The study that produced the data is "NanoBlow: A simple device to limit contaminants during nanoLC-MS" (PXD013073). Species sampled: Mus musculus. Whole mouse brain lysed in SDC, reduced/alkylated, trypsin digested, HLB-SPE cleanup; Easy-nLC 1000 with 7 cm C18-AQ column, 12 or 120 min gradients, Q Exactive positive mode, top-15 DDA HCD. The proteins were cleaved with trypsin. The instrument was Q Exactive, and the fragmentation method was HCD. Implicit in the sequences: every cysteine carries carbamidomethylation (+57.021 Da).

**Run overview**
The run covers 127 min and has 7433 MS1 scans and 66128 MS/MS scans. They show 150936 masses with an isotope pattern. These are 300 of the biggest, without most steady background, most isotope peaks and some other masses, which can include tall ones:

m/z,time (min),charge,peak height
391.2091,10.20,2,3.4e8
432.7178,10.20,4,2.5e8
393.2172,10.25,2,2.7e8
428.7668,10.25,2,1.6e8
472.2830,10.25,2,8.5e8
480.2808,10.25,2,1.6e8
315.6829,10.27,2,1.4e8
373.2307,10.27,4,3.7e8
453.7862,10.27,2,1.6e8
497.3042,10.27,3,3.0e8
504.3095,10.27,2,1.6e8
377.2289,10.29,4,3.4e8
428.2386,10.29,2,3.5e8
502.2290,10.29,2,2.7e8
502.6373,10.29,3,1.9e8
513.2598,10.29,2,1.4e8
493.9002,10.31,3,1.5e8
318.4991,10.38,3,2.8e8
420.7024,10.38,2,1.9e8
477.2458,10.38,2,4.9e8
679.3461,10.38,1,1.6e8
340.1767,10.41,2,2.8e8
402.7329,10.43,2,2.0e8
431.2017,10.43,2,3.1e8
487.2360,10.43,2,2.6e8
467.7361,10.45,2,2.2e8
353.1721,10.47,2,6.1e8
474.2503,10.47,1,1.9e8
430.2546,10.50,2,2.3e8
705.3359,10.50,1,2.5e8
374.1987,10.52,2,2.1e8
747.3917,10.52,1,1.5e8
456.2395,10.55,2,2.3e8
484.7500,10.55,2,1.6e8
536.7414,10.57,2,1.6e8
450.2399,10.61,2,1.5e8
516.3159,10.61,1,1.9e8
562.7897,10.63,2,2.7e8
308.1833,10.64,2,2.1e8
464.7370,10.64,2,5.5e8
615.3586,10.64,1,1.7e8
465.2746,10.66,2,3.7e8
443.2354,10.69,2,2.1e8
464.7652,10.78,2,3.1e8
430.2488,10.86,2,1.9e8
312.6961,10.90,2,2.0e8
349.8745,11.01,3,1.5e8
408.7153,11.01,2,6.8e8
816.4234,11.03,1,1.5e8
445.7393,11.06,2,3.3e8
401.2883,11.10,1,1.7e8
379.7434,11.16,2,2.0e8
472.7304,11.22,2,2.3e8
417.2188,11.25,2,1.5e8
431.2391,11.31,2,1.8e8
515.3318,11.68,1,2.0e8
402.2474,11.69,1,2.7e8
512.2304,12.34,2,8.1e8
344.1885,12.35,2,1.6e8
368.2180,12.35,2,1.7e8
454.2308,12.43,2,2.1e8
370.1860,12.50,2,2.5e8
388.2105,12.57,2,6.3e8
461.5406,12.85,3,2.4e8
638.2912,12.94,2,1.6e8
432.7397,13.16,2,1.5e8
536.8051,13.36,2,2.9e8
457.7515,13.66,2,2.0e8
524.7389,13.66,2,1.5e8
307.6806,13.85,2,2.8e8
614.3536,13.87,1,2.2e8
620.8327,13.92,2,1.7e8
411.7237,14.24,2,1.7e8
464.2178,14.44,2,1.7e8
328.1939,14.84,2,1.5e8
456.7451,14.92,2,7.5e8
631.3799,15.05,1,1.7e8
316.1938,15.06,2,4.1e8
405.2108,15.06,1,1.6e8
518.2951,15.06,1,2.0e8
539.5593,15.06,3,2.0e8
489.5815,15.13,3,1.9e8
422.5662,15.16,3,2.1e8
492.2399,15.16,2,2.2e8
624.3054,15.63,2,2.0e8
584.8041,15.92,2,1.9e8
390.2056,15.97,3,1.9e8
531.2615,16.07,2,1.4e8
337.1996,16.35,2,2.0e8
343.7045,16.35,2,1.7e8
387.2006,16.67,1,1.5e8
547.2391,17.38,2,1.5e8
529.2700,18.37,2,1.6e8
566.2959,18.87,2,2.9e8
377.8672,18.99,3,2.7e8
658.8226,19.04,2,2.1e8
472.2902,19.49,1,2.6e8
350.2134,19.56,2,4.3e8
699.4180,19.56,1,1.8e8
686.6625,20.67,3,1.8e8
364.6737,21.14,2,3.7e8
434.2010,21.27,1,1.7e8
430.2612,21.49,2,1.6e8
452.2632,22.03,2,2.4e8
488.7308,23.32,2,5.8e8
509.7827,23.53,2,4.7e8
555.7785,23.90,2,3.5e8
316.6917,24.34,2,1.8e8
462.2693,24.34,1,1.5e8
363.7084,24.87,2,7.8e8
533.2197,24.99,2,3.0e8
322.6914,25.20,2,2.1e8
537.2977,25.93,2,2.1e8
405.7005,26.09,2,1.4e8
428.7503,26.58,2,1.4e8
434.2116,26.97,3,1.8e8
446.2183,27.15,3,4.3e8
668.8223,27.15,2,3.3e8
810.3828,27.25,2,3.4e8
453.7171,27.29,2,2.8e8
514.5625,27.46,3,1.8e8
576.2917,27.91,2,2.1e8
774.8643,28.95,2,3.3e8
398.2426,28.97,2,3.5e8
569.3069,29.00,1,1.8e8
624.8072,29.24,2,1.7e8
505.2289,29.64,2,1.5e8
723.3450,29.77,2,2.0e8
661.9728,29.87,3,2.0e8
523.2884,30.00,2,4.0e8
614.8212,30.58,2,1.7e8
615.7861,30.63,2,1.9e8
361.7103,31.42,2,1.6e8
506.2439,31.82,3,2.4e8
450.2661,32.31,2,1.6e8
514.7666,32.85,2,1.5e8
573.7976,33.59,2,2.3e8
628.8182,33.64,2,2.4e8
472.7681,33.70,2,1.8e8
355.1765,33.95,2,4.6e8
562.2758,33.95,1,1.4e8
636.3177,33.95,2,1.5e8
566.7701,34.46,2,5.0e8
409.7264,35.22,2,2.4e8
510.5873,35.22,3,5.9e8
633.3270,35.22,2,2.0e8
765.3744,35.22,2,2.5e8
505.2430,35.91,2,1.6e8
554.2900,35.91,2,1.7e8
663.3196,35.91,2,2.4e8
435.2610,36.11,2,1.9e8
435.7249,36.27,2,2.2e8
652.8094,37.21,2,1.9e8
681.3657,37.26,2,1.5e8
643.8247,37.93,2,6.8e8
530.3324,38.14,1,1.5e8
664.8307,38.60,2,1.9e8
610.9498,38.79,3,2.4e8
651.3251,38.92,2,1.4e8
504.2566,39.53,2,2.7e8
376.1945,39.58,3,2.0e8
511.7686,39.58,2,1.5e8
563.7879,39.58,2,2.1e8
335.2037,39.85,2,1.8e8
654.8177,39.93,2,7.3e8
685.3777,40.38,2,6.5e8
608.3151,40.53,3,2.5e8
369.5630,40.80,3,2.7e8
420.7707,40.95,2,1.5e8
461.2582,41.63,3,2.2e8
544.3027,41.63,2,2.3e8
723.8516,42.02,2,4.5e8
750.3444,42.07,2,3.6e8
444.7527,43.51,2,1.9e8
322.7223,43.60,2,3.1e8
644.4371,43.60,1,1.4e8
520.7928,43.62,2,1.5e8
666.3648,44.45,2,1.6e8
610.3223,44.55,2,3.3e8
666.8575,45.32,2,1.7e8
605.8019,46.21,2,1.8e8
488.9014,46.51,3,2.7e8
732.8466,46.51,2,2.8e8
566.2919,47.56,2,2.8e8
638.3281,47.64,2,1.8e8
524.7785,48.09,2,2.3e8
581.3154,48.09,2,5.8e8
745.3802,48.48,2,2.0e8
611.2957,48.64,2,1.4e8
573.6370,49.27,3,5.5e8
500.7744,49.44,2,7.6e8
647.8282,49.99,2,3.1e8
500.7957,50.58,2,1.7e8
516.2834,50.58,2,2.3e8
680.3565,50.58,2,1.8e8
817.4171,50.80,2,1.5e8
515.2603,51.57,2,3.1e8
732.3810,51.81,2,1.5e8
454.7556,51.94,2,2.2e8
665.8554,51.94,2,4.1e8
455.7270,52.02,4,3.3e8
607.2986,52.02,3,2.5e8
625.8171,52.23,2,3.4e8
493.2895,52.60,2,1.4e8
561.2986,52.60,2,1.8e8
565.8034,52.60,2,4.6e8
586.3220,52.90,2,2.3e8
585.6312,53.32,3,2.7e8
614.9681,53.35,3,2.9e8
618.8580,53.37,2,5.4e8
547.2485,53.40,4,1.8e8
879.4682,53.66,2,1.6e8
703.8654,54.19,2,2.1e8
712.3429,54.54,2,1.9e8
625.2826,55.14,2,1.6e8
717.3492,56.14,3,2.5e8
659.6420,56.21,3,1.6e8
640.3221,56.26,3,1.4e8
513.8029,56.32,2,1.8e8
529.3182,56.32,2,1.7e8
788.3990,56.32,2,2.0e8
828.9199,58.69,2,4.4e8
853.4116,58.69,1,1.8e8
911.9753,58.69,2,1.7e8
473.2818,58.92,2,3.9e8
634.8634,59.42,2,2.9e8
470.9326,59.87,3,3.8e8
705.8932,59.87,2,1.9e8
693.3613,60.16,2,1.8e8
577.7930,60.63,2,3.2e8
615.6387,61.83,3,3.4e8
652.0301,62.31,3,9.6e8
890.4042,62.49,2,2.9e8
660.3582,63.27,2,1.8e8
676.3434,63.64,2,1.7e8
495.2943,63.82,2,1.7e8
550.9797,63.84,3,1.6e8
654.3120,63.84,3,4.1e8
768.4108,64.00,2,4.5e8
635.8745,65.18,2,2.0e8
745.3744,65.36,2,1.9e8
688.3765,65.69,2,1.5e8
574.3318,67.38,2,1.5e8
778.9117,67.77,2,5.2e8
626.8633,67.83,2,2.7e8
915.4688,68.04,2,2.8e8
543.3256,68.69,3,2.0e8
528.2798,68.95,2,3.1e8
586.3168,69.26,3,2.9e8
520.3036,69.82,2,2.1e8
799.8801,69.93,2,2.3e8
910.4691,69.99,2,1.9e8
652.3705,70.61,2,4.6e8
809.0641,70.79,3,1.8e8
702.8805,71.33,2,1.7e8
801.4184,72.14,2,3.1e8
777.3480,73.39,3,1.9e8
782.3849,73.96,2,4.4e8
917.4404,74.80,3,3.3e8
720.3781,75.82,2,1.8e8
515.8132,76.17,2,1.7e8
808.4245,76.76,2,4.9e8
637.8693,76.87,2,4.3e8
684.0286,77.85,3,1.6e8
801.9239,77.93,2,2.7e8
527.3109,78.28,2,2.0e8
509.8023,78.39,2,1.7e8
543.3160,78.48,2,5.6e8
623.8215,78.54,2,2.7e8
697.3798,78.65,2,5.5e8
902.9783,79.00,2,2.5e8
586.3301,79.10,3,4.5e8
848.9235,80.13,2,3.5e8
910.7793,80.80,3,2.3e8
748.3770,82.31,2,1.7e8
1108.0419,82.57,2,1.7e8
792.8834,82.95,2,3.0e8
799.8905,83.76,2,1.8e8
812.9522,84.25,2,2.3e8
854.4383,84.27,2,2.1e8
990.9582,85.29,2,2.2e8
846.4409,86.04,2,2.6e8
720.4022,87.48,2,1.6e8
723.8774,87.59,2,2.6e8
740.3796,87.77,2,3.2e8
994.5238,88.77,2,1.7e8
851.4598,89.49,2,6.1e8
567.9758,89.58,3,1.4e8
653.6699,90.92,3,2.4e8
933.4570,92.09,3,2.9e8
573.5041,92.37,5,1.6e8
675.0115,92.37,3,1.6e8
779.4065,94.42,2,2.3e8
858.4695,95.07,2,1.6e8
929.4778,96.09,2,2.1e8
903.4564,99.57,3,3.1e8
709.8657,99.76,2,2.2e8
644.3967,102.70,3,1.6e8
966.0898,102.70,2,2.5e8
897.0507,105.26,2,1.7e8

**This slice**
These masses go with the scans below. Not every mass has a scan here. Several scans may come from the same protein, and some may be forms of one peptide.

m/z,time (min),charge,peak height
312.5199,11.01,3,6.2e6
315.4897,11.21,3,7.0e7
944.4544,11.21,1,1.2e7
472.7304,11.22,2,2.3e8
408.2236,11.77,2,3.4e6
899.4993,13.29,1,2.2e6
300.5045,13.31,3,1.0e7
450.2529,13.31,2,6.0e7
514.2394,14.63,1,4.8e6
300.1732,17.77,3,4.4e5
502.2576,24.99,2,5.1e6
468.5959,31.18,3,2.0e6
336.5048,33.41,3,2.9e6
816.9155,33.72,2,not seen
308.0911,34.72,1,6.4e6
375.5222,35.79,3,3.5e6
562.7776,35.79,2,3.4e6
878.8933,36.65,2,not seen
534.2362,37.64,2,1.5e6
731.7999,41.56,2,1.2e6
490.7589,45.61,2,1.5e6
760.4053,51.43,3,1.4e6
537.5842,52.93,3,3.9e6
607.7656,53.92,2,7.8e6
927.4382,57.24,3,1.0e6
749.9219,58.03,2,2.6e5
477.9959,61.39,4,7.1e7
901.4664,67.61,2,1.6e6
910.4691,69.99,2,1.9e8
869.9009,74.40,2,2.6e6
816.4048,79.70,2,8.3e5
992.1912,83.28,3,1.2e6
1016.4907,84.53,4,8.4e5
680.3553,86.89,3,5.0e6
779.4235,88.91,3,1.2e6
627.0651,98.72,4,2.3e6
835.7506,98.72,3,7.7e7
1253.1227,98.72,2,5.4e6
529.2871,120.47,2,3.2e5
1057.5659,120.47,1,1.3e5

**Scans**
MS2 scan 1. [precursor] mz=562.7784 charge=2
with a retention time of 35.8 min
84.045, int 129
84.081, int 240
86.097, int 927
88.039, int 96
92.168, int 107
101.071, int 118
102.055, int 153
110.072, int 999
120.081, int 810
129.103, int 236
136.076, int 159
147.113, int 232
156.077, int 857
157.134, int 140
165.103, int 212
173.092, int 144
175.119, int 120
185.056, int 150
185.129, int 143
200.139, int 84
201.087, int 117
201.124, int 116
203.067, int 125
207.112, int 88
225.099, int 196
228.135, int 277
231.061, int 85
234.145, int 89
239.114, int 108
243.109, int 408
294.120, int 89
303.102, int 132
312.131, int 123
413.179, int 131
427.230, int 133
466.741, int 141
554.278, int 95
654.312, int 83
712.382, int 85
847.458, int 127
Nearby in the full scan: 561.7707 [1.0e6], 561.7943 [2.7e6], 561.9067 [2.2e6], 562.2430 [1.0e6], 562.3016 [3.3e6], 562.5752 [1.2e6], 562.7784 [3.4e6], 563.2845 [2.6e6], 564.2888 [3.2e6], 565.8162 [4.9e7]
Rank 1: SSHTWVALSH
Match confidence: 99%
Annotation: imm L/I = 86.10; imm H = 110.07; y1 = 156.08; AL-CO internal = 157.13; AL internal = 185.13; LS internal = 201.12; y2-H2O = 225.10; HT internal = 239.11; y2 = 243.11; b3-H2O = 294.12; b3 = 312.13; b4 = 413.18; y4 = 427.23; y8-H2O²⁺ = 466.74; y6 = 712.38

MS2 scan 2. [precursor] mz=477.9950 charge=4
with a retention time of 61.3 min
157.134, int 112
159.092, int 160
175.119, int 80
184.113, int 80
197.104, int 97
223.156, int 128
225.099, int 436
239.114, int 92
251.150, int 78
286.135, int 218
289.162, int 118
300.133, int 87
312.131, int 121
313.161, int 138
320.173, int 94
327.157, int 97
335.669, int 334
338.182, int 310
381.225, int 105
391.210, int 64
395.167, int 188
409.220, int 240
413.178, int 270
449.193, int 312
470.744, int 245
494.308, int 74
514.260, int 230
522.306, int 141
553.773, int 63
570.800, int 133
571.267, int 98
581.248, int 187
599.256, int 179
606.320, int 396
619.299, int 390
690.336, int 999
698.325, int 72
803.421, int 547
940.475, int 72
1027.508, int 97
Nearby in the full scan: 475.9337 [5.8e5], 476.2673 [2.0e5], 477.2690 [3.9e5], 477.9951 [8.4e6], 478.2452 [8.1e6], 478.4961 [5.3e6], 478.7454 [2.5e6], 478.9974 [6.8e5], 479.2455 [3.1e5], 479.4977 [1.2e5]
Against scan 1, this peptide measures about 784.41 Da heavier. Recurring here: scan 1's b3 and b4. Shifted by that mass: that scan's y1 to 940.48 (y8 here), y2 to 1027.51 (y9 here).
Rank 1: SSHTWVALSHIAGLCNR
Match confidence: 99%
Annotation: imm W = 159.09; y1 = 175.12; HI-CO internal = 223.16; y3²⁺ = 225.10; HT internal = 239.11; HI internal = 251.15; y2 = 289.16; b5²⁺ = 300.13; b3 = 312.13; LSH-H2O internal = 320.17; LSH internal = 338.18; b4-H2O = 395.17; ALSH internal = 409.22; b4 = 413.18; y3 = 449.19; y8²⁺ = 470.74; y9²⁺ = 514.26; b10²⁺ = 553.77; y10²⁺ = 570.80; a5 = 571.27; b5-H2O = 581.25; b5 = 599.26; y11²⁺ = 606.32; y5 = 619.30; y6 = 690.34; b6 = 698.33; y7 = 803.42; y8 = 940.48; y9 = 1027.51

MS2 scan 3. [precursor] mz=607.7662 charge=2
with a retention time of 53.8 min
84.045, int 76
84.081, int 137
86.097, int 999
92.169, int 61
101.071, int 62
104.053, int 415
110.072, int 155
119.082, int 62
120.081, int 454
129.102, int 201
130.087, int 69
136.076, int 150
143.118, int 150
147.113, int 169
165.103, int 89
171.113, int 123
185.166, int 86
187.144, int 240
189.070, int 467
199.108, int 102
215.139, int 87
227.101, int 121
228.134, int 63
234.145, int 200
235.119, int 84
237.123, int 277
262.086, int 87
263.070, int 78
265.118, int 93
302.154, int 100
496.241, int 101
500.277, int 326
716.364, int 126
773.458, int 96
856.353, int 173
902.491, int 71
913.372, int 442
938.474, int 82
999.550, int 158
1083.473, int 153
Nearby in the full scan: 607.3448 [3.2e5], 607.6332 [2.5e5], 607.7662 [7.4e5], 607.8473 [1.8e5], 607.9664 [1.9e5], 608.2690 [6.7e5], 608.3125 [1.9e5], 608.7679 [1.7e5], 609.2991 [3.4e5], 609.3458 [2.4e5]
Rank 1: MGLGGGMDFDSK
Match confidence: 99%
Annotation: imm K-NH3 = 84.08; imm L/I = 86.10; imm M = 104.05; imm F = 120.08; y1-H2O = 129.10; y1-NH3 = 130.09; GL-CO internal = 143.12; y1 = 147.11; GL internal = 171.11; b2 = 189.07; GLG internal = 228.13; y2 = 234.15; b3 = 302.15; y4 = 496.24; y8 = 856.35; y9 = 913.37; y11 = 1083.47

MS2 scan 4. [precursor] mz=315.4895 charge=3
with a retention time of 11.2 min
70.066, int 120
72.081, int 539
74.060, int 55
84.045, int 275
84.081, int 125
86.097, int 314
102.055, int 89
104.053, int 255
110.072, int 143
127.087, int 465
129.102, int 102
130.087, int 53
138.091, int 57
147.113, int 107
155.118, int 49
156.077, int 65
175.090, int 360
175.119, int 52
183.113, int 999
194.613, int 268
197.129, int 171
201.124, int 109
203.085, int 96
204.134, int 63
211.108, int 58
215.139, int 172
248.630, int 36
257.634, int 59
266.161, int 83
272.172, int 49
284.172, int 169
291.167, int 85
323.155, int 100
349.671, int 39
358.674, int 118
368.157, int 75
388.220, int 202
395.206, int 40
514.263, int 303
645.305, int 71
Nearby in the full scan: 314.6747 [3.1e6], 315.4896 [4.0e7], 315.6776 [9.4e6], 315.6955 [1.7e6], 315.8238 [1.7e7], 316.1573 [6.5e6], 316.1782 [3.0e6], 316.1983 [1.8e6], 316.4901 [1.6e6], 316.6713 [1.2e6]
Rank 1: EVAMTEHK
Match confidence: 99%
Annotation: imm V = 72.08; y1²⁺ = 74.06; imm E-H2O = 84.05; imm K-NH3 = 84.08; a1 = 102.06; imm M = 104.05; imm H = 110.07; y1-H2O = 129.10; y1-NH3 = 130.09; y1 = 147.11; a2 = 201.12; b2-H2O = 211.11; y4-H2O²⁺ = 248.63; y4²⁺ = 257.63; y2-H2O = 266.16; y2 = 284.17; y5²⁺ = 323.16; y6-H2O²⁺ = 349.67; y6²⁺ = 358.67; TEH internal = 368.16; y3-H2O = 395.21; y4 = 514.26; y5 = 645.31

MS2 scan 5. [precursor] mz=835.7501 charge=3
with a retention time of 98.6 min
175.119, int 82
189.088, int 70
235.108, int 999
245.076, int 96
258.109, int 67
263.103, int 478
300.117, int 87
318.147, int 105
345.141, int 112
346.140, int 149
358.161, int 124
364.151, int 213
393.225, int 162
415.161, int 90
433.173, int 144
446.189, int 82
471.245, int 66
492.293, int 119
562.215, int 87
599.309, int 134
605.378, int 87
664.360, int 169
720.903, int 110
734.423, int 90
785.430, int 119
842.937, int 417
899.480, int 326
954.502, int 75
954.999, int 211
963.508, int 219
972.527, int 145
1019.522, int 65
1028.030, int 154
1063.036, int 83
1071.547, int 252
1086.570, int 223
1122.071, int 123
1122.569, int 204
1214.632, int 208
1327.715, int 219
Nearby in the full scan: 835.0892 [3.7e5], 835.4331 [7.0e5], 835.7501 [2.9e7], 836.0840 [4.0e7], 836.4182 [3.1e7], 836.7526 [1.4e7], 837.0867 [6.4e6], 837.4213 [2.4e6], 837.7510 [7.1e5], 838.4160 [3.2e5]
Rank 1: DFTSEQIDEILQNHTEIVFAR
Match confidence: 99%
Annotation: y1 = 175.12; TS internal = 189.09; a2 = 235.11; DE internal = 245.08; EQ internal = 258.11; b2 = 263.10; SEQ internal = 345.14; b3-H2O = 346.14; IDE internal = 358.16; b3 = 364.15; y3 = 393.23; b4-H2O = 433.17; TSEQ internal = 446.19; IDEI internal = 471.25; y4 = 492.29; b5-H2O = 562.22; y10-NH3²⁺ = 599.31; y5 = 605.38; y11²⁺ = 664.36; y12²⁺ = 720.90; y6 = 734.42; y13²⁺ = 785.43; y14²⁺ = 842.94; y15²⁺ = 899.48; y16-NH3²⁺ = 955.00; y16²⁺ = 963.51; y8 = 972.53; y17-NH3²⁺ = 1019.52; y17²⁺ = 1028.03; y18-NH3²⁺ = 1063.04; y18²⁺ = 1071.55; y9 = 1086.57; y19²⁺ = 1122.07; y19²⁺ iso1 = 1122.57; y10 = 1214.63; y11 = 1327.72

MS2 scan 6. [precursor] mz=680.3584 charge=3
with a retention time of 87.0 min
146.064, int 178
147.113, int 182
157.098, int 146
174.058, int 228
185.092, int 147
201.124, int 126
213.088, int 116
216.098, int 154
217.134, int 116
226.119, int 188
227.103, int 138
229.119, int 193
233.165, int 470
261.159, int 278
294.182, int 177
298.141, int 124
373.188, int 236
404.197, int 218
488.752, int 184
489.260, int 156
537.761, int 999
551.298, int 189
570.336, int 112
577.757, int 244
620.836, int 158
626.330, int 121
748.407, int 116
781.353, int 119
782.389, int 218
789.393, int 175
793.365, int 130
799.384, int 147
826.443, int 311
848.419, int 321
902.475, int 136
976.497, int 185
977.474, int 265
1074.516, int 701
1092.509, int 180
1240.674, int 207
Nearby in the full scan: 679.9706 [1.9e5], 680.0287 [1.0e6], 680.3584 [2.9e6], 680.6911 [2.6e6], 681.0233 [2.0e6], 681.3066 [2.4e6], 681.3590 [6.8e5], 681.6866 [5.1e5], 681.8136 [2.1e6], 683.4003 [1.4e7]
Rank 1: SPDTGLDLPQLLYHVENK
Match confidence: 99%
Annotation: y1 = 147.11; a2 = 157.10; b2 = 185.09; y2 = 261.16; y4 = 489.26; y10²⁺ = 620.84; y5 = 626.33; y6 = 789.39; b8 = 799.38; y7 = 902.48; y17²⁺ = 976.50; y10 = 1240.67

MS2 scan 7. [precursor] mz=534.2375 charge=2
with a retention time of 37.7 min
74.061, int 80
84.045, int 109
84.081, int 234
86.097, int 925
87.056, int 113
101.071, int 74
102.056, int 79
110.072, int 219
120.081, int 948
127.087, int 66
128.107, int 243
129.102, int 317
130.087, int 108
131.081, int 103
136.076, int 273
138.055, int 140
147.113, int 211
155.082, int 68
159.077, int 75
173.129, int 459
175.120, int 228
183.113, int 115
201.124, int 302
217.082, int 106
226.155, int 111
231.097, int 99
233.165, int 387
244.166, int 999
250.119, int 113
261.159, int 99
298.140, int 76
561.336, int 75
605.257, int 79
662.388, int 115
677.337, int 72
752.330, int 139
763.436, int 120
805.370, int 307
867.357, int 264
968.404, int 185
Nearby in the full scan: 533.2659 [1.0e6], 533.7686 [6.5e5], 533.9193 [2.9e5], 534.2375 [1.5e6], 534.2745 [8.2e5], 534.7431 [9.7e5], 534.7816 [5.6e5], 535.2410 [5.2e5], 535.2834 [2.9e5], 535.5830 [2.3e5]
Rank 1: VTDFMDDPK
Match confidence: 99%
Annotation: imm T = 74.06; imm K-NH3 = 84.08; imm F = 120.08; y1-H2O = 129.10; y1-NH3 = 130.09; y1 = 147.11; a2 = 173.13; b2-H2O = 183.11; b2 = 201.12; TD internal = 217.08; y2-H2O = 226.16; y2 = 244.17; b3-H2O = 298.14; y5 = 605.26; y6 = 752.33; y7 = 867.36; y8 = 968.40

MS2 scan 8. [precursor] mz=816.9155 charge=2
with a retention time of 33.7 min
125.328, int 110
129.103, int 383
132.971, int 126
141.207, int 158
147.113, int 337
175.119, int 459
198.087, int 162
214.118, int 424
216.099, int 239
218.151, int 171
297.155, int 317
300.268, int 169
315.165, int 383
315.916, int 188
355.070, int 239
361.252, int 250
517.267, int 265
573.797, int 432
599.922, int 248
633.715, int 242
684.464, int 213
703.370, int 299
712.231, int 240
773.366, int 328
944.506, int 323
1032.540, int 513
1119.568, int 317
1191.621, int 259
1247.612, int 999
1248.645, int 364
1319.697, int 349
Rank 1: VNTAGASDTLSVNGQAK
Match confidence: 99%
Annotation: y1-H2O = 129.10; y1 = 147.11; NT-H2O internal = 198.09; b2 = 214.12; NT internal = 216.10; y2 = 218.15; b3-H2O = 297.16; b3 = 315.17; y5 = 517.27; y7 = 703.37; y10 = 1032.54; y11 = 1119.57; y13 = 1247.61

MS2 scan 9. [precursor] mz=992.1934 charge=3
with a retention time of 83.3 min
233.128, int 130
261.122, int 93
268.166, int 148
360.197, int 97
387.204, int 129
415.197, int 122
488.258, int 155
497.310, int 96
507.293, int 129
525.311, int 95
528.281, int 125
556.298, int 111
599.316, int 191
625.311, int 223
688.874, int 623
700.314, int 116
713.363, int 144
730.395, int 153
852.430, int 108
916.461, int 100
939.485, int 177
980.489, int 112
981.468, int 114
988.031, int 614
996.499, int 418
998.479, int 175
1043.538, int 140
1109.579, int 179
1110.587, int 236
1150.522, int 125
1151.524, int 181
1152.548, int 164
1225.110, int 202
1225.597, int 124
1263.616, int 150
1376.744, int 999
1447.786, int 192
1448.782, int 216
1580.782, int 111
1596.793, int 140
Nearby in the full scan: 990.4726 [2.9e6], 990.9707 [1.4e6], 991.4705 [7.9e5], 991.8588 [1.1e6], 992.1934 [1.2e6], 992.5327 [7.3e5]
Rank 1: unknown

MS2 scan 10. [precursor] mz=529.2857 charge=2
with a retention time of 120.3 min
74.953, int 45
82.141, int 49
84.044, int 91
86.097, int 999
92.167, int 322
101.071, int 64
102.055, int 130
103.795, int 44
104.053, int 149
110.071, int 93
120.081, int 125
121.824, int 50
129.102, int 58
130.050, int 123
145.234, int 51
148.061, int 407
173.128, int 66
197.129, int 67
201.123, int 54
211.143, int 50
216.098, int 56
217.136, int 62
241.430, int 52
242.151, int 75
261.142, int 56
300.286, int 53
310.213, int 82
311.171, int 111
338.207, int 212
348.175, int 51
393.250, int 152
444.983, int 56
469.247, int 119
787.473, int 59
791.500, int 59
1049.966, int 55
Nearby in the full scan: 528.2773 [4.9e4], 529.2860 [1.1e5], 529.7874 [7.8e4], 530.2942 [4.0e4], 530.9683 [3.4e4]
Rank 1: (pyro)-QLLMLQSLE
Match confidence: 99%
Annotation: a1 = 84.04; imm L/I = 86.10; imm Q = 101.07; imm E = 102.06; imm M = 104.05; y1-H2O = 130.05; y1 = 148.06; SL-CO internal = 173.13; a2 = 197.13; SL internal = 201.12; QS internal = 216.10; LQ internal = 242.15; y2 = 261.14; a3 = 310.21; b3 = 338.21; y3 = 348.18; b4 = 469.25

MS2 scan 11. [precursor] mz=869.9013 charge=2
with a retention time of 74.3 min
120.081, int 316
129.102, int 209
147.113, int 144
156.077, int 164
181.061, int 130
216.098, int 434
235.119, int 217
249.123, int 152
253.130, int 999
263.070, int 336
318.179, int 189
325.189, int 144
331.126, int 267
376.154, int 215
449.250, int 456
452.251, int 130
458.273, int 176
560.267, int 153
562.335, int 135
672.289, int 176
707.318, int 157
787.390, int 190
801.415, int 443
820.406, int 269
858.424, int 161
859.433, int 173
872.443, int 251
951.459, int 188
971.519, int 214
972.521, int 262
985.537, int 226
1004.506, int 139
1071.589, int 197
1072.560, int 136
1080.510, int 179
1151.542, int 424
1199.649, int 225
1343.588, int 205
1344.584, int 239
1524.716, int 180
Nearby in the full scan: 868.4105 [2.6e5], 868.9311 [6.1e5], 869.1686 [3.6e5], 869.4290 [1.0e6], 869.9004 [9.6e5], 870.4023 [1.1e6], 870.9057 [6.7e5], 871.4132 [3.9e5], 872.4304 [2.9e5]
Rank 1: SQDSGIAEMEELPVPH
Match confidence: 99%
Annotation: y1 = 156.08; b2 = 216.10; y2-H2O = 235.12; y2 = 253.13; b3 = 331.13; y4 = 449.25; y5 = 562.34; y8 = 951.46; y9 = 1080.51; y10 = 1151.54

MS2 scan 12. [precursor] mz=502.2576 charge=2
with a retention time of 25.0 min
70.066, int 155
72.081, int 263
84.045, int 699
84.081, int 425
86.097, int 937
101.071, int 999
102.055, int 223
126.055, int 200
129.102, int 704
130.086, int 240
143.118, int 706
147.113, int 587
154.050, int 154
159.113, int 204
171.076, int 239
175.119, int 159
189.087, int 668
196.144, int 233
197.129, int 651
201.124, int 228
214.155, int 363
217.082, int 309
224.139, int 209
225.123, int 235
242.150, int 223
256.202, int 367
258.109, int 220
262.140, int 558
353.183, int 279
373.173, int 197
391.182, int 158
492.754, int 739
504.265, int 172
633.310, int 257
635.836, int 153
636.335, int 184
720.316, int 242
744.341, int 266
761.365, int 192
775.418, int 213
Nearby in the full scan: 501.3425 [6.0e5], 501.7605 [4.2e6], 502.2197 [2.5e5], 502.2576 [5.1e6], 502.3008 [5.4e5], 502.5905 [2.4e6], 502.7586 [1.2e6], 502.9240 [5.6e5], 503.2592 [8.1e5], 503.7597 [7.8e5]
Rank 1: EIQEELDK
Match confidence: 95%
Lower-ranked matches: EIQELEDK - 5%
Two adjacent residues could be the other way round.
Annotation, taking the likeliest candidate: imm E-H2O = 84.05; imm K-NH3 = 84.08; imm L/I = 86.10; imm Q = 101.07; a1 = 102.06; y1-H2O = 129.10; y1-NH3 = 130.09; y1 = 147.11; b2-H2O = 225.12; y2 = 262.14; b3-H2O = 353.18; y4 = 504.27; y5 = 633.31; y6-NH3 = 744.34; y6 = 761.37

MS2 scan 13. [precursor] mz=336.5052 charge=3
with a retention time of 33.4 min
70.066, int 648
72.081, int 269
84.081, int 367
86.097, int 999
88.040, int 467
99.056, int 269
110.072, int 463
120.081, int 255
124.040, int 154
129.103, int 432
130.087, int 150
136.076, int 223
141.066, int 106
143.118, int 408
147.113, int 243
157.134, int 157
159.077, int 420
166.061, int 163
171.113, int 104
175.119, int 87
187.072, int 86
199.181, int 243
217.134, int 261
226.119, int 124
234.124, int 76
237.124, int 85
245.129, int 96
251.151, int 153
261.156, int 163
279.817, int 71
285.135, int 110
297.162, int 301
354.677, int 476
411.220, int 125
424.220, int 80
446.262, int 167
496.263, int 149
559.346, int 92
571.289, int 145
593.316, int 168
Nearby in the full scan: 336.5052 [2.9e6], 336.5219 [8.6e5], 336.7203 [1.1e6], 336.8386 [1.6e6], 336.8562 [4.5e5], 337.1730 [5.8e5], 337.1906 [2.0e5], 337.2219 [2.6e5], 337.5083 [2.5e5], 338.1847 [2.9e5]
Rank 1: DAIHFYNK
Match confidence: 99%
Annotation: imm K-NH3 = 84.08; imm L/I = 86.10; a1 = 88.04; imm H = 110.07; imm F = 120.08; y1-H2O = 129.10; y1-NH3 = 130.09; imm Y = 136.08; y1 = 147.11; a2 = 159.08; b2 = 187.07; IH internal = 251.15; y2 = 261.16; HF internal = 285.14; y5²⁺ = 354.68; y6²⁺ = 411.22; y3 = 424.22; y4 = 571.29

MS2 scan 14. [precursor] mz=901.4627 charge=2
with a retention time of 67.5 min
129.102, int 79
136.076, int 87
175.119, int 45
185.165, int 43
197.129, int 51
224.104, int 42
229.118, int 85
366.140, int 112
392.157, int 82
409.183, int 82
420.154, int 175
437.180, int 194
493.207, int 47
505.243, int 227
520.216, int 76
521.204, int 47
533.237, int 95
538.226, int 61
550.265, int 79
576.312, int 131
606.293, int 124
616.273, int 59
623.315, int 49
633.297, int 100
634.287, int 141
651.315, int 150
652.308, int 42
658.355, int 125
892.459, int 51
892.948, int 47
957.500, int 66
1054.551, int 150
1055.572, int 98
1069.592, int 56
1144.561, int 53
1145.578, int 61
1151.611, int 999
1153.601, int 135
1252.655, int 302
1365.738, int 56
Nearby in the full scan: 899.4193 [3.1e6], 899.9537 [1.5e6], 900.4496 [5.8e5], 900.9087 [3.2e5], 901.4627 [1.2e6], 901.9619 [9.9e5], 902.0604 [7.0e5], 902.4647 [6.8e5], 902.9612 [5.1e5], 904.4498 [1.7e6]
Rank 1: D(-h2o)GPNALTPPPTTPEWVK
Match confidence: 35%
Annotation: y1-H2O = 129.10; a3 = 224.10; b4 = 366.14; a5 = 409.18; b5-NH3 = 420.15; b5 = 437.18; b6-NH3 = 533.24; b6 = 550.27; y10²⁺ = 576.31; a7 = 623.32; b7-H2O = 633.30; b7-NH3 = 634.29; b7 = 651.32; y5 = 658.36; parent-H2O²⁺ = 892.46; parent-NH3²⁺ = 892.95; y8 = 957.50; y9 = 1054.55; b12 = 1144.56; y10 = 1151.61; y11 = 1252.66; y12 = 1365.74

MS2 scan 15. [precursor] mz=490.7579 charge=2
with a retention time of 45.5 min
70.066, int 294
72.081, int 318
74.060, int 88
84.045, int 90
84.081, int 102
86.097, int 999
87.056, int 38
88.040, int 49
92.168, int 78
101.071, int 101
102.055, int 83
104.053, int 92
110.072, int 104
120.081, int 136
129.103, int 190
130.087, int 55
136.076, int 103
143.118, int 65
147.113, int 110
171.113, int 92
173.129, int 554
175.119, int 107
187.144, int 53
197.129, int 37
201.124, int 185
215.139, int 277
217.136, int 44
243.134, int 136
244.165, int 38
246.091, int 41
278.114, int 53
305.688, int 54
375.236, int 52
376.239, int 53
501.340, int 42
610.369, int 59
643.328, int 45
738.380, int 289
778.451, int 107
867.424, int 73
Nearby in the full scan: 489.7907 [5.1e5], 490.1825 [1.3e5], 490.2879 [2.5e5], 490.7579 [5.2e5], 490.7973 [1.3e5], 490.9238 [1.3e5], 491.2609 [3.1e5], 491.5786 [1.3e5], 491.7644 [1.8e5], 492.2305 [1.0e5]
Rank 1: LESFESLR
Match confidence: 99%
Annotation: imm E-H2O = 84.05; imm L/I = 86.10; imm E = 102.06; imm F = 120.08; y1 = 175.12; a2 = 215.14; b2 = 243.13; y3 = 375.24; y6 = 738.38; y7 = 867.42

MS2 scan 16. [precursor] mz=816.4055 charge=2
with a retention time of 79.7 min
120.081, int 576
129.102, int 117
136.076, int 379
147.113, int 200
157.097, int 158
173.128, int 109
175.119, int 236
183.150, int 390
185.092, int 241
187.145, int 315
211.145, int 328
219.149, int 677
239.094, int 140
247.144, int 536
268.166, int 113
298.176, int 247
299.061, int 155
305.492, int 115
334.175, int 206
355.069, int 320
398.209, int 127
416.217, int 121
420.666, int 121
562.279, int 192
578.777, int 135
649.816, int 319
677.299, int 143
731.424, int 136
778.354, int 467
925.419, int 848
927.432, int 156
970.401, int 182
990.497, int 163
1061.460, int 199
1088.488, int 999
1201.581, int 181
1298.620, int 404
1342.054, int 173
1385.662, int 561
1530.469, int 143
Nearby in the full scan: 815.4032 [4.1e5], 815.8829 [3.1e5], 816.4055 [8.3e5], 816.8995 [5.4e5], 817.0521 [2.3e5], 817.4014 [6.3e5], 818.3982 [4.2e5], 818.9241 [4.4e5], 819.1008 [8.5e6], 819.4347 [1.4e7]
Rank 1: FVSPIYFTDCNLR
Match confidence: 99%
Annotation: imm F = 120.08; imm Y = 136.08; SP-CO internal = 157.10; y1 = 175.12; PI-CO internal = 183.15; SP internal = 185.09; PI internal = 211.15; a2 = 219.15; b2 = 247.14; SPI internal = 298.18; b3 = 334.18; y4 = 562.28; y10²⁺ = 649.82; y5 = 677.30; y6 = 778.35; y7 = 925.42; y8 = 1088.49; y9 = 1201.58; y10 = 1298.62; y11 = 1385.66

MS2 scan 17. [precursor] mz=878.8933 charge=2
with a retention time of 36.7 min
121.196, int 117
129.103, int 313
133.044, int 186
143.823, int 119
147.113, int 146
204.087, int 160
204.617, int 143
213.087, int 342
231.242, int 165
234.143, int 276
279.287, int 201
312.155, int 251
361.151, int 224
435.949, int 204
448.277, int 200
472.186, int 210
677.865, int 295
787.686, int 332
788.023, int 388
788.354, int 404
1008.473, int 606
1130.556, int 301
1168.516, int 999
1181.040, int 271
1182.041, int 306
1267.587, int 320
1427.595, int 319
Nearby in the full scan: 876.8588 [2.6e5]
Rank 1: ETVCVCASCNQTLSK
Match confidence: 99%
Annotation: y1-H2O = 129.10; imm C(cam) = 133.04; y1 = 147.11; b2-H2O = 213.09; y2 = 234.14; b3-H2O = 312.16; y4 = 448.28; b4-H2O = 472.19; y9 = 1008.47; y10 = 1168.52; y11 = 1267.59; y12 = 1427.60

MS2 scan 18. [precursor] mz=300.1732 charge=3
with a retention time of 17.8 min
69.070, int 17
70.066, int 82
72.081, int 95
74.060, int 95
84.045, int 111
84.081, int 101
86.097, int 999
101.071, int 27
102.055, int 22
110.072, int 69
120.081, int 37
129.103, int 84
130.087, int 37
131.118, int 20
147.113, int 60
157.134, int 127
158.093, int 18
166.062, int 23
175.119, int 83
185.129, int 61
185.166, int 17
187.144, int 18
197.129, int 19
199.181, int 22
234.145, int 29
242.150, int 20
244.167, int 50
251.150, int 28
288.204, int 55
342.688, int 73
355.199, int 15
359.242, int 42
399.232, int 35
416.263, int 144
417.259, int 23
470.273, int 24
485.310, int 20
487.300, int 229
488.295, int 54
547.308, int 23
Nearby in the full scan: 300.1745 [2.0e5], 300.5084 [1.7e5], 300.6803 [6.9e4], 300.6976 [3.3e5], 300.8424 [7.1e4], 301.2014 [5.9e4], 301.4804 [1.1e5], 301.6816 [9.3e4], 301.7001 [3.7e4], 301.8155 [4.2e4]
Rank 1: TIHAELSK
Match confidence: 99%
Annotation: y1²⁺ = 74.06; imm E-H2O = 84.05; imm K-NH3 = 84.08; imm L/I = 86.10; imm E = 102.06; imm H = 110.07; y1-H2O = 129.10; y1-NH3 = 130.09; y1 = 147.11; a2 = 187.14; b2-H2O = 197.13; y2 = 234.15; IH internal = 251.15; y6²⁺ = 342.69; y7²⁺ = 399.23; y5 = 547.31

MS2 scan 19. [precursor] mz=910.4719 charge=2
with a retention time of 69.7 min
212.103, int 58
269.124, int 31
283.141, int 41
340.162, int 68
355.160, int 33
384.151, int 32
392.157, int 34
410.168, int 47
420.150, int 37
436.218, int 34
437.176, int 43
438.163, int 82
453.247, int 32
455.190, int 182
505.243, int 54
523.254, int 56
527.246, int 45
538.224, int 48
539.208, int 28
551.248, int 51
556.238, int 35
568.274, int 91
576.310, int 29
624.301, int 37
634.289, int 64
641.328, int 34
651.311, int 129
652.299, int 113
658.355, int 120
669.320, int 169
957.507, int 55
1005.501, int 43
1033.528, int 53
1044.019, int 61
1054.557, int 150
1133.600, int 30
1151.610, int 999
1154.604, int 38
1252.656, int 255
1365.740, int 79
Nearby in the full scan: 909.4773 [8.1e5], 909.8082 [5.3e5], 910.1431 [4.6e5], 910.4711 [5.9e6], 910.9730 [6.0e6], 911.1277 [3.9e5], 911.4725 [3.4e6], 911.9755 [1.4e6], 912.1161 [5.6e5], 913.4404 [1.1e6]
Rank 1: DGPNALTPPPTTPEWVK
Match confidence: 90%
Annotation: PN internal = 212.10; GPN internal = 269.12; PNA internal = 283.14; GPNA internal = 340.16; b4 = 384.15; b5-H2O = 437.18; b5-NH3 = 438.16; b5 = 455.19; b6-NH3 = 551.25; b6 = 568.27; y10²⁺ = 576.31; y5-NH3 = 641.33; b7-H2O = 651.31; b7-NH3 = 652.30; y5 = 658.36; b7 = 669.32; y8 = 957.51; y9 = 1054.56; y10-H2O = 1133.60; y10 = 1151.61; y11 = 1252.66; y12 = 1365.74

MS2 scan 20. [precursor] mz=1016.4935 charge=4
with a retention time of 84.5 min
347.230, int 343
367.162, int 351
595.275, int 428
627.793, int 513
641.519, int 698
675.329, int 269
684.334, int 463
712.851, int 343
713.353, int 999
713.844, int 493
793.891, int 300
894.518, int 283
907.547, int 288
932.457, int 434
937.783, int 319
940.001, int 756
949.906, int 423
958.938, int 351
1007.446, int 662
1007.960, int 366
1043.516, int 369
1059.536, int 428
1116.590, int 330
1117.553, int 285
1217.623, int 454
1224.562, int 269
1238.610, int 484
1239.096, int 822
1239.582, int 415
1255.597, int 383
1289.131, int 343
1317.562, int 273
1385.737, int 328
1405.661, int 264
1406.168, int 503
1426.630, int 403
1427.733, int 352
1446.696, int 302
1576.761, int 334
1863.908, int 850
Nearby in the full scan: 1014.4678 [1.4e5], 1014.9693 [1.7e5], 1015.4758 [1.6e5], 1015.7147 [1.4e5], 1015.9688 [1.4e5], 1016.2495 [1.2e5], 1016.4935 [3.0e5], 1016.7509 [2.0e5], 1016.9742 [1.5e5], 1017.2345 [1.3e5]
Rank 1: FLSDHSN(deam)PTTATLVTPEDATVPIAGVEATADIENHPSDK picked at isotope +1
Match confidence: 50%
Lower-ranked matches: FLSDHSNPTTATLVTPEDATVPIAGVEATADIENHPSDK picked at isotope +2 - 10%
Either deamidation, or the instrument picked a heavier isotope.
Annotation, taking the likeliest candidate: b15²⁺ = 793.89; y18²⁺ = 932.46; y21-NH3²⁺ = 1059.54; y24²⁺ = 1238.61; y25²⁺ = 1289.13; y13 = 1426.63; y18 = 1863.91

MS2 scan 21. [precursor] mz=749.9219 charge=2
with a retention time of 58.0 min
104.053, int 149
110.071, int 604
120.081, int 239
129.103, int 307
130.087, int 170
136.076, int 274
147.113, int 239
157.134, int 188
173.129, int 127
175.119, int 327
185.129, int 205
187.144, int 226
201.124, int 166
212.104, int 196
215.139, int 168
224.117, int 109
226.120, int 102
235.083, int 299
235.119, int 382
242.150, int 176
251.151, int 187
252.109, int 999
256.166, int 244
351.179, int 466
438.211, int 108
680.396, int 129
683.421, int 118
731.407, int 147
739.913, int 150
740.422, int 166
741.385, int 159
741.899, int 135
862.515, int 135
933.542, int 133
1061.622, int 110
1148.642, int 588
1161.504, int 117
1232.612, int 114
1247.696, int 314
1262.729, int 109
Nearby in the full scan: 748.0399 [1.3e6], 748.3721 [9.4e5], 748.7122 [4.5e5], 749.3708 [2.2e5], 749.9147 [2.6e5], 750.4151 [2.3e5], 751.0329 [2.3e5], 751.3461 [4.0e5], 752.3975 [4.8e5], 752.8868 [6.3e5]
Rank 1: NHVSQAIYLLANR
Match confidence: 90%
Annotation: imm H = 110.07; imm Y = 136.08; AI-CO internal = 157.13; y1 = 175.12; AI internal = 185.13; a2 = 224.12; b2-NH3 = 235.08; b2 = 252.11; b3 = 351.18; b4 = 438.21; y7 = 862.52; y9 = 1061.62; y10 = 1148.64

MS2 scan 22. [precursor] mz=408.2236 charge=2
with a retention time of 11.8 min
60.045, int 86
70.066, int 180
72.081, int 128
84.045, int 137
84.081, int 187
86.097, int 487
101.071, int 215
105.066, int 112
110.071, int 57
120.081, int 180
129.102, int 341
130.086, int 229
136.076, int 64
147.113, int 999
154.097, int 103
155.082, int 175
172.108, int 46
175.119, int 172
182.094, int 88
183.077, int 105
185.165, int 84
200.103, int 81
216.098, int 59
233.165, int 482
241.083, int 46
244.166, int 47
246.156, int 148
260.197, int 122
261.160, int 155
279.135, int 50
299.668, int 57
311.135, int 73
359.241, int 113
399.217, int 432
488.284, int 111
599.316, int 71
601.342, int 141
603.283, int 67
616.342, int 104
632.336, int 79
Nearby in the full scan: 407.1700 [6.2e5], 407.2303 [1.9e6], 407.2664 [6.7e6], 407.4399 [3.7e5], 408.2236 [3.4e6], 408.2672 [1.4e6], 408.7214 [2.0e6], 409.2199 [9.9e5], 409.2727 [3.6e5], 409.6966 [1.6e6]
Rank 1: QAQELAR
Match confidence: 98%
Annotation: imm E-H2O = 84.05; imm L/I = 86.10; a1 = 101.07; a2 = 172.11; y1 = 175.12; b2-H2O = 182.09; b2-NH3 = 183.08; b2 = 200.10; y2 = 246.16; y5-H2O²⁺ = 299.67; b3-NH3 = 311.14; y3 = 359.24; parent-H2O²⁺ = 399.22; y4 = 488.28; y5-NH3 = 599.32; y5 = 616.34

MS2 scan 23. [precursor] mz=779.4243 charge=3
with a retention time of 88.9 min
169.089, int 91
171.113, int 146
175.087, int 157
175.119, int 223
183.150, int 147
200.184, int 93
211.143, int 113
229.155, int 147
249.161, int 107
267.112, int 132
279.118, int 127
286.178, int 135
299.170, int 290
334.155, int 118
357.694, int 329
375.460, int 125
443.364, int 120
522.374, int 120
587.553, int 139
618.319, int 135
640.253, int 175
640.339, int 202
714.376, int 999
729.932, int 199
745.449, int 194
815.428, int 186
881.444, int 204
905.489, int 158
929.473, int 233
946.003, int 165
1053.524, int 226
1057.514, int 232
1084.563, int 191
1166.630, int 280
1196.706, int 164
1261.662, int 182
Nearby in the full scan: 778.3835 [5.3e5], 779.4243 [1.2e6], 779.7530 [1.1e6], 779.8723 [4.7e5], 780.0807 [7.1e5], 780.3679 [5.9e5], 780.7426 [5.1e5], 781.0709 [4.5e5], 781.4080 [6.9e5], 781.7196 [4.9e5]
Rank 1: GIQFLVEHELLQNTPEEIAR
Match confidence: 99%
Annotation: b2 = 171.11; y1 = 175.12; b3 = 299.17; y6²⁺ = 357.69; y6 = 714.38; y7 = 815.43; y8 = 929.47; y16²⁺ = 946.00; b9 = 1053.52; y9 = 1057.51; b10 = 1166.63

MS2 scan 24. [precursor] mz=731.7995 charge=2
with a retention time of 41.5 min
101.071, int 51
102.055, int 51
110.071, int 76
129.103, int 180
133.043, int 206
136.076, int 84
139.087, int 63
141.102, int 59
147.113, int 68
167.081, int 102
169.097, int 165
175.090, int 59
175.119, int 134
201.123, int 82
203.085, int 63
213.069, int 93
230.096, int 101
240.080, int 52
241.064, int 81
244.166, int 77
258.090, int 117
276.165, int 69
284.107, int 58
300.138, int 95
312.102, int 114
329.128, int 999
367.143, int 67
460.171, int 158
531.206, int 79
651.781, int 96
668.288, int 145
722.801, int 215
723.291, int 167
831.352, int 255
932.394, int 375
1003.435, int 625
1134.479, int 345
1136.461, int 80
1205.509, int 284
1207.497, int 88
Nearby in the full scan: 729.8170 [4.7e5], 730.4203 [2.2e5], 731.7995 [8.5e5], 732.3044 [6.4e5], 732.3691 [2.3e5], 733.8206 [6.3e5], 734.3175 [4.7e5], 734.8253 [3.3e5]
Rank 1: CPAMATYCMTTR
Match confidence: 99%
Annotation: a1 = 133.04; imm Y = 136.08; PA-CO internal = 141.10; PA internal = 169.10; AM-CO internal = 175.09; y1 = 175.12; AM internal = 203.09; a2 = 230.10; b2-H2O = 240.08; b2 = 258.09; y2 = 276.17; PAM internal = 300.14; b3 = 329.13; b4 = 460.17; b5 = 531.21; y11²⁺ = 651.78; y5 = 668.29; parent-H2O²⁺ = 722.80; parent-NH3²⁺ = 723.29; y6 = 831.35; y7 = 932.39; y8 = 1003.44; y9 = 1134.48; y10 = 1205.51

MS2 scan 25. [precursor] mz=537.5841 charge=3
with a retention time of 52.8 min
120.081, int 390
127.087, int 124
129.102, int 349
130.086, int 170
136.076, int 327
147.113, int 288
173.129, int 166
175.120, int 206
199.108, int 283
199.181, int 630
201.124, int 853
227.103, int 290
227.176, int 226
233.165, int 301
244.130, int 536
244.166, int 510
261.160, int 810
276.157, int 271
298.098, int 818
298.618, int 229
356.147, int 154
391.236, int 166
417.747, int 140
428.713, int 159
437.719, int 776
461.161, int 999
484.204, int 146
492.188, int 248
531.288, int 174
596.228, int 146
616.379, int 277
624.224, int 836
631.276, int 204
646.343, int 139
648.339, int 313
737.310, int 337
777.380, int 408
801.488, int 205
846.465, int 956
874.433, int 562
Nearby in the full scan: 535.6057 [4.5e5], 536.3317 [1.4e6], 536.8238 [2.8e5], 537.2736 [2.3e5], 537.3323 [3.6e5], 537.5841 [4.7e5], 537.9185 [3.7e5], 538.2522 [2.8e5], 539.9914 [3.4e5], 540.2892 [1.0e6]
Rank 1: CHYYLPEEQFPK
Match confidence: 99%
Annotation: imm F = 120.08; y1-H2O = 129.10; y1-NH3 = 130.09; imm Y = 136.08; y1 = 147.11; PE-CO internal = 199.11; PE internal = 227.10; y2 = 244.17; b2 = 298.10; PEE internal = 356.15; y3 = 391.24; y7-H2O²⁺ = 428.71; y7²⁺ = 437.72; b3 = 461.16; PEEQ internal = 484.20; a4 = 596.23; b4 = 624.22; PEEQF internal = 631.28; y5 = 648.34; b5 = 737.31; y6 = 777.38; y7 = 874.43

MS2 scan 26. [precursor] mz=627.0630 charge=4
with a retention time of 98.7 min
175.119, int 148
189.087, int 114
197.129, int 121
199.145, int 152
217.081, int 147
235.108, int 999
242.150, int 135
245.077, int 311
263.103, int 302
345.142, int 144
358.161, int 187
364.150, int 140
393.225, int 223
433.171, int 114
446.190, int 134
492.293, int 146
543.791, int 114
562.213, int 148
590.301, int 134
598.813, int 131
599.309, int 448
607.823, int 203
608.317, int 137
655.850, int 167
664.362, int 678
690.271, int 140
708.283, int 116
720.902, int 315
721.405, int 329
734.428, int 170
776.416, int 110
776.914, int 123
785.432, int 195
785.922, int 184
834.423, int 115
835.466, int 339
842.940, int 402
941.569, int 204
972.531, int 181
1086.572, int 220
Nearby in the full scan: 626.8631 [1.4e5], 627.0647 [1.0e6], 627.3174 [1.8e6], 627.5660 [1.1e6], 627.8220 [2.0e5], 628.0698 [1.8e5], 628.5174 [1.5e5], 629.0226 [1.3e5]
The same neutral mass as scan 5, in a different charge state and at about the same time. Recurring here: that scan's y4, y6, y8, y9, y11²⁺, y12²⁺, y13²⁺ and y14²⁺.
Rank 1: DFTSEQIDEILQNHTEIVFAR
Match confidence: 99%
Annotation: y1 = 175.12; TS internal = 189.09; SE internal = 217.08; a2 = 235.11; QI internal = 242.15; DE internal = 245.08; b2 = 263.10; SEQ internal = 345.14; IDE internal = 358.16; b3 = 364.15; y3 = 393.23; b4-H2O = 433.17; TSEQ internal = 446.19; y4 = 492.29; y9²⁺ = 543.79; b5-H2O = 562.21; y10-H2O²⁺ = 598.81; y10-NH3²⁺ = 599.31; y10²⁺ = 607.82; y11-NH3²⁺ = 655.85; y11²⁺ = 664.36; b6-H2O = 690.27; b6 = 708.28; y12²⁺ = 720.90; y12²⁺ iso1 = 721.41; y6 = 734.43; y13-H2O²⁺ = 776.42; y13-NH3²⁺ = 776.91; y13²⁺ = 785.43; y14-NH3²⁺ = 834.42; y7 = 835.47; y14²⁺ = 842.94; y8 = 972.53; y9 = 1086.57

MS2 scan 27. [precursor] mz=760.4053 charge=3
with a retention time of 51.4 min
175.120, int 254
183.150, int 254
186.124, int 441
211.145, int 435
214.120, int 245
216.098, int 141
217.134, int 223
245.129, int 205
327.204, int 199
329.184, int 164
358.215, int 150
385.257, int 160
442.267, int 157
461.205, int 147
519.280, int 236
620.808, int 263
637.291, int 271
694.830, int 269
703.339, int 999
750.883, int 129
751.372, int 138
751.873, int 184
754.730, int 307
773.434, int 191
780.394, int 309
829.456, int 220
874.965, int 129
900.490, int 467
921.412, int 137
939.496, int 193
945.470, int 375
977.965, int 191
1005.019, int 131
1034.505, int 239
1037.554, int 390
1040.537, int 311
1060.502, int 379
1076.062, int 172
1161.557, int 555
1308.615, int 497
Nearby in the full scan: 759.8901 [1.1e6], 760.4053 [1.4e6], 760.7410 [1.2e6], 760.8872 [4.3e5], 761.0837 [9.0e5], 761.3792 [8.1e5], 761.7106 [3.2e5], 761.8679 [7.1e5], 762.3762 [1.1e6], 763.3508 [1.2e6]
Rank 1: KAAMEALQSQALHATSQQPLR
Match confidence: 99%
Annotation: y1 = 175.12; LQS internal = 329.18; y3 = 385.26; y9²⁺ = 519.28; parent-NH3³⁺ = 754.73; y7 = 829.46; y8 = 900.49; y17²⁺ = 939.50; y18²⁺ = 1005.02; y9 = 1037.55; y19²⁺ = 1040.54; y20²⁺ = 1076.06

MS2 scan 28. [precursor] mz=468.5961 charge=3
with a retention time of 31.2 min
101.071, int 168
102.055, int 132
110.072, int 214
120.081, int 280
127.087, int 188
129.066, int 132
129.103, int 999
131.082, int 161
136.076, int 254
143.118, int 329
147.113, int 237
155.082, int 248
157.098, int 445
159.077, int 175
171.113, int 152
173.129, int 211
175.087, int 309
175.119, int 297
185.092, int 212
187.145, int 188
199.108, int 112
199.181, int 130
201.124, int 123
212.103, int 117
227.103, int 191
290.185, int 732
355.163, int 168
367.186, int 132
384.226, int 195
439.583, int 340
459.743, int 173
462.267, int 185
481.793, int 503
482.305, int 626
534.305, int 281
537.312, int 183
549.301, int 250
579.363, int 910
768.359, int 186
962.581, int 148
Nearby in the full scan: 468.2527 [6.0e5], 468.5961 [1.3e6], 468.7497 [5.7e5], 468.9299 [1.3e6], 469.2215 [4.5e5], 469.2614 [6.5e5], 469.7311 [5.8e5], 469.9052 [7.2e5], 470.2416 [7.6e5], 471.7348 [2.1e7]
Rank 1: SPEQPGTKPPLPR
Match confidence: 90%
Annotation: imm Q = 101.07; imm E = 102.06; a2 = 157.10; y1 = 175.12; b2 = 185.09; y5²⁺ = 290.19; PEQ internal = 355.16; PGTK internal = 384.23; y12³⁺ = 439.58; y9²⁺ = 481.79; y4 = 482.31; y10-NH3²⁺ = 537.31; y5 = 579.36; y9 = 962.58

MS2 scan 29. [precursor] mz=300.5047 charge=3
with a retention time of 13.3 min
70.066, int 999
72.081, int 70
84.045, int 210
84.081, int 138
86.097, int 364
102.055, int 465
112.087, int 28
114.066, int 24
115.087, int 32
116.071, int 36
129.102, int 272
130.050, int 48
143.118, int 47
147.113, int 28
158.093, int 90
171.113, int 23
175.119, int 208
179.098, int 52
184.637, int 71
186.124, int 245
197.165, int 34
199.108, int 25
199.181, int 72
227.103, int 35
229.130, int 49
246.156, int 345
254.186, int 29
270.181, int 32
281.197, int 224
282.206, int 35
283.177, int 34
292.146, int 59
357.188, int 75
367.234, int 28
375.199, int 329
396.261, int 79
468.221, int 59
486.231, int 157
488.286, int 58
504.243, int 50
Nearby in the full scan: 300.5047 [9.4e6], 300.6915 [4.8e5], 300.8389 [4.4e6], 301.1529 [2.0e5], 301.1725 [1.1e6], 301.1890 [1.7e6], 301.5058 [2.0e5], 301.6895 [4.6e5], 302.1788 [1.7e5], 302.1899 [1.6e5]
Rank 1: GKLPEEAR
Match confidence: 99%
Annotation: imm P = 70.07; imm E-H2O = 84.05; imm K-NH3 = 84.08; imm L/I = 86.10; imm E = 102.06; imm R-NH3 = 112.09; y1-NH3 = 158.09; y1 = 175.12; y3-H2O²⁺ = 179.10; b2 = 186.12; PE-CO internal = 199.11; PE internal = 227.10; y2-NH3 = 229.13; y2 = 246.16; b3-H2O = 281.20; y5-H2O²⁺ = 292.15; y3-H2O = 357.19; y3 = 375.20; b4 = 396.26; y4-H2O = 486.23; y4 = 504.24

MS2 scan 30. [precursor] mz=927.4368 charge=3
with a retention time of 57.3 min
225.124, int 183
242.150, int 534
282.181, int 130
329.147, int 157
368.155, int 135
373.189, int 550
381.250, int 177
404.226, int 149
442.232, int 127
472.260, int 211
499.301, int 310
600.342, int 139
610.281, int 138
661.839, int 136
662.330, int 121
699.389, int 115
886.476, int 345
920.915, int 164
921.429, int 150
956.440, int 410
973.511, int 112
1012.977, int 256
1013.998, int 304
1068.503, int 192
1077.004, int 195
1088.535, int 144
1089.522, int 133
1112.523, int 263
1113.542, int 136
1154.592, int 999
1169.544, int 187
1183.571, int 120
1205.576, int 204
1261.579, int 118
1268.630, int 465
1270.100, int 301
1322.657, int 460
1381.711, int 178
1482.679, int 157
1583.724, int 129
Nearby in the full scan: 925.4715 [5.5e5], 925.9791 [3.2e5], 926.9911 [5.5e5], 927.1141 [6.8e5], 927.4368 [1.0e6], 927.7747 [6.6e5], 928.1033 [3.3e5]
Rank 1: LQEANAQLAEQTCPHDLEMTPVQR picked at isotope +1
Match confidence: 75%
Lower-ranked matches: LQEAN(deam)AQLAEQTCPHDLEMTPVQR - 15%
Either deamidation, or the instrument picked a heavier isotope.
Annotation, taking the likeliest candidate: b2-NH3 = 225.12; b2 = 242.15; QEA internal = 329.15; b4 = 442.23; y4 = 499.30; y5 = 600.34; b6-NH3 = 610.28; y11²⁺ = 661.84; y15²⁺ = 920.92; parent-NH3³⁺ = 921.43; y16²⁺ = 956.44; y8 = 973.51; y17²⁺ = 1012.98; y18-NH3²⁺ = 1068.50; y18²⁺ = 1077.00; y9 = 1088.54; y19²⁺ = 1112.52; y20²⁺ = 1169.54; y11 = 1322.66; y12 = 1482.68; y13 = 1583.72

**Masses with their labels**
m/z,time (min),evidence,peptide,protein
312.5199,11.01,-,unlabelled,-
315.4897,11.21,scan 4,EVAMTEHK,Atp1a3
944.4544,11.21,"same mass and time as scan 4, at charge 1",EVAMTEHK,Atp1a3
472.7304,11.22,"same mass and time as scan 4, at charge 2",EVAMTEHK,Atp1a3
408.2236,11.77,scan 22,QAQELAR,Kras (or a close relative)
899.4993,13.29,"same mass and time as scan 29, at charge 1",GKLPEEAR,Gpi
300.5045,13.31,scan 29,GKLPEEAR,Gpi
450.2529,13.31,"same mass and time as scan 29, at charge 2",GKLPEEAR,Gpi
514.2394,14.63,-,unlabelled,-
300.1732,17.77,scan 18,TIHAELSK,Fkbp8
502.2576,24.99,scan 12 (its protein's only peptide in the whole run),EIQEELDK,Kiaa0753 (rests on one peptide)
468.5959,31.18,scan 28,SPEQPGTKPPLPR,Cracdl
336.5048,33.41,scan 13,DAIHFYNK,Stip1
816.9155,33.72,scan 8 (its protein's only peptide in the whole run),VNTAGASDTLSVNGQAK,Acbd3 (rests on one peptide)
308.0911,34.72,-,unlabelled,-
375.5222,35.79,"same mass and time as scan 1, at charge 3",SSHTWVALSH,Atp1a3
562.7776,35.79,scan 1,SSHTWVALSH,Atp1a3
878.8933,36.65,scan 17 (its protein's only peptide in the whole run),ETVCVCASCNQTLSK,Zfyve27 (rests on one peptide)
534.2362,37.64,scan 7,VTDFMDDPK,Impact
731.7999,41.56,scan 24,CPAMATYCMTTR,Lynx1
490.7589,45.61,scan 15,LESFESLR,Arhgef2
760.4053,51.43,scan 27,KAAMEALQSQALHATSQQPLR,Septin8
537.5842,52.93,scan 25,CHYYLPEEQFPK,Atp1a3
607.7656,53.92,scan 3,MGLGGGMDFDSK,Sirt2
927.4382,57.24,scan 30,LQEANAQLAEQTCPHDLEMTPVQR picked at isotope +1 (uncertain),Llgl1
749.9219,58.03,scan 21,NHVSQAIYLLANR,Rogdi
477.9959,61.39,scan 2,SSHTWVALSHIAGLCNR,Atp1a3
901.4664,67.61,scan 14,D(-h2o)GPNALTPPPTTPEWVK (only a guess),"Atp1a3 (or a close relative), if the peptide is right"
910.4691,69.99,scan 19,DGPNALTPPPTTPEWVK,Atp1a3 (or a close relative)
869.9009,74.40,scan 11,SQDSGIAEMEELPVPH,Phyhipl
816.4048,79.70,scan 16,FVSPIYFTDCNLR,Man2c1
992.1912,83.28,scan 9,unlabelled,-
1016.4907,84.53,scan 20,FLSDHSN(deam)PTTATLVTPEDATVPIAGVEATADIENHPSDK picked at isotope +1 (uncertain),"Sparcl1, if the peptide is right"
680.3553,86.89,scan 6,SPDTGLDLPQLLYHVENK,Inpp1
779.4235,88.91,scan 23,GIQFLVEHELLQNTPEEIAR,Cyth2
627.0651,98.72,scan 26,DFTSEQIDEILQNHTEIVFAR,Atp1a3
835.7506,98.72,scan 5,DFTSEQIDEILQNHTEIVFAR,Atp1a3
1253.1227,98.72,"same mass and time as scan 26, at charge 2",DFTSEQIDEILQNHTEIVFAR,Atp1a3
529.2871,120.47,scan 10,(pyro)-QLLMLQSLE,Ap2s1
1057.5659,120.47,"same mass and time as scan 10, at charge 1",(pyro)-QLLMLQSLE,Ap2s1

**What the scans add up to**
- Scans 1, 2, 4, 5, 19, 25 and 26: 6 peptides of Sodium/potassium-transporting ATPase subunit alpha-3 (Atp1a3, Q6PIC6). These scans cover residues 28-35, 65-81, 404-420, 546-557 and 662-682 of its 1013 residues. 1 of the peptides could also come from a close relative. Scan 14 may belong here too.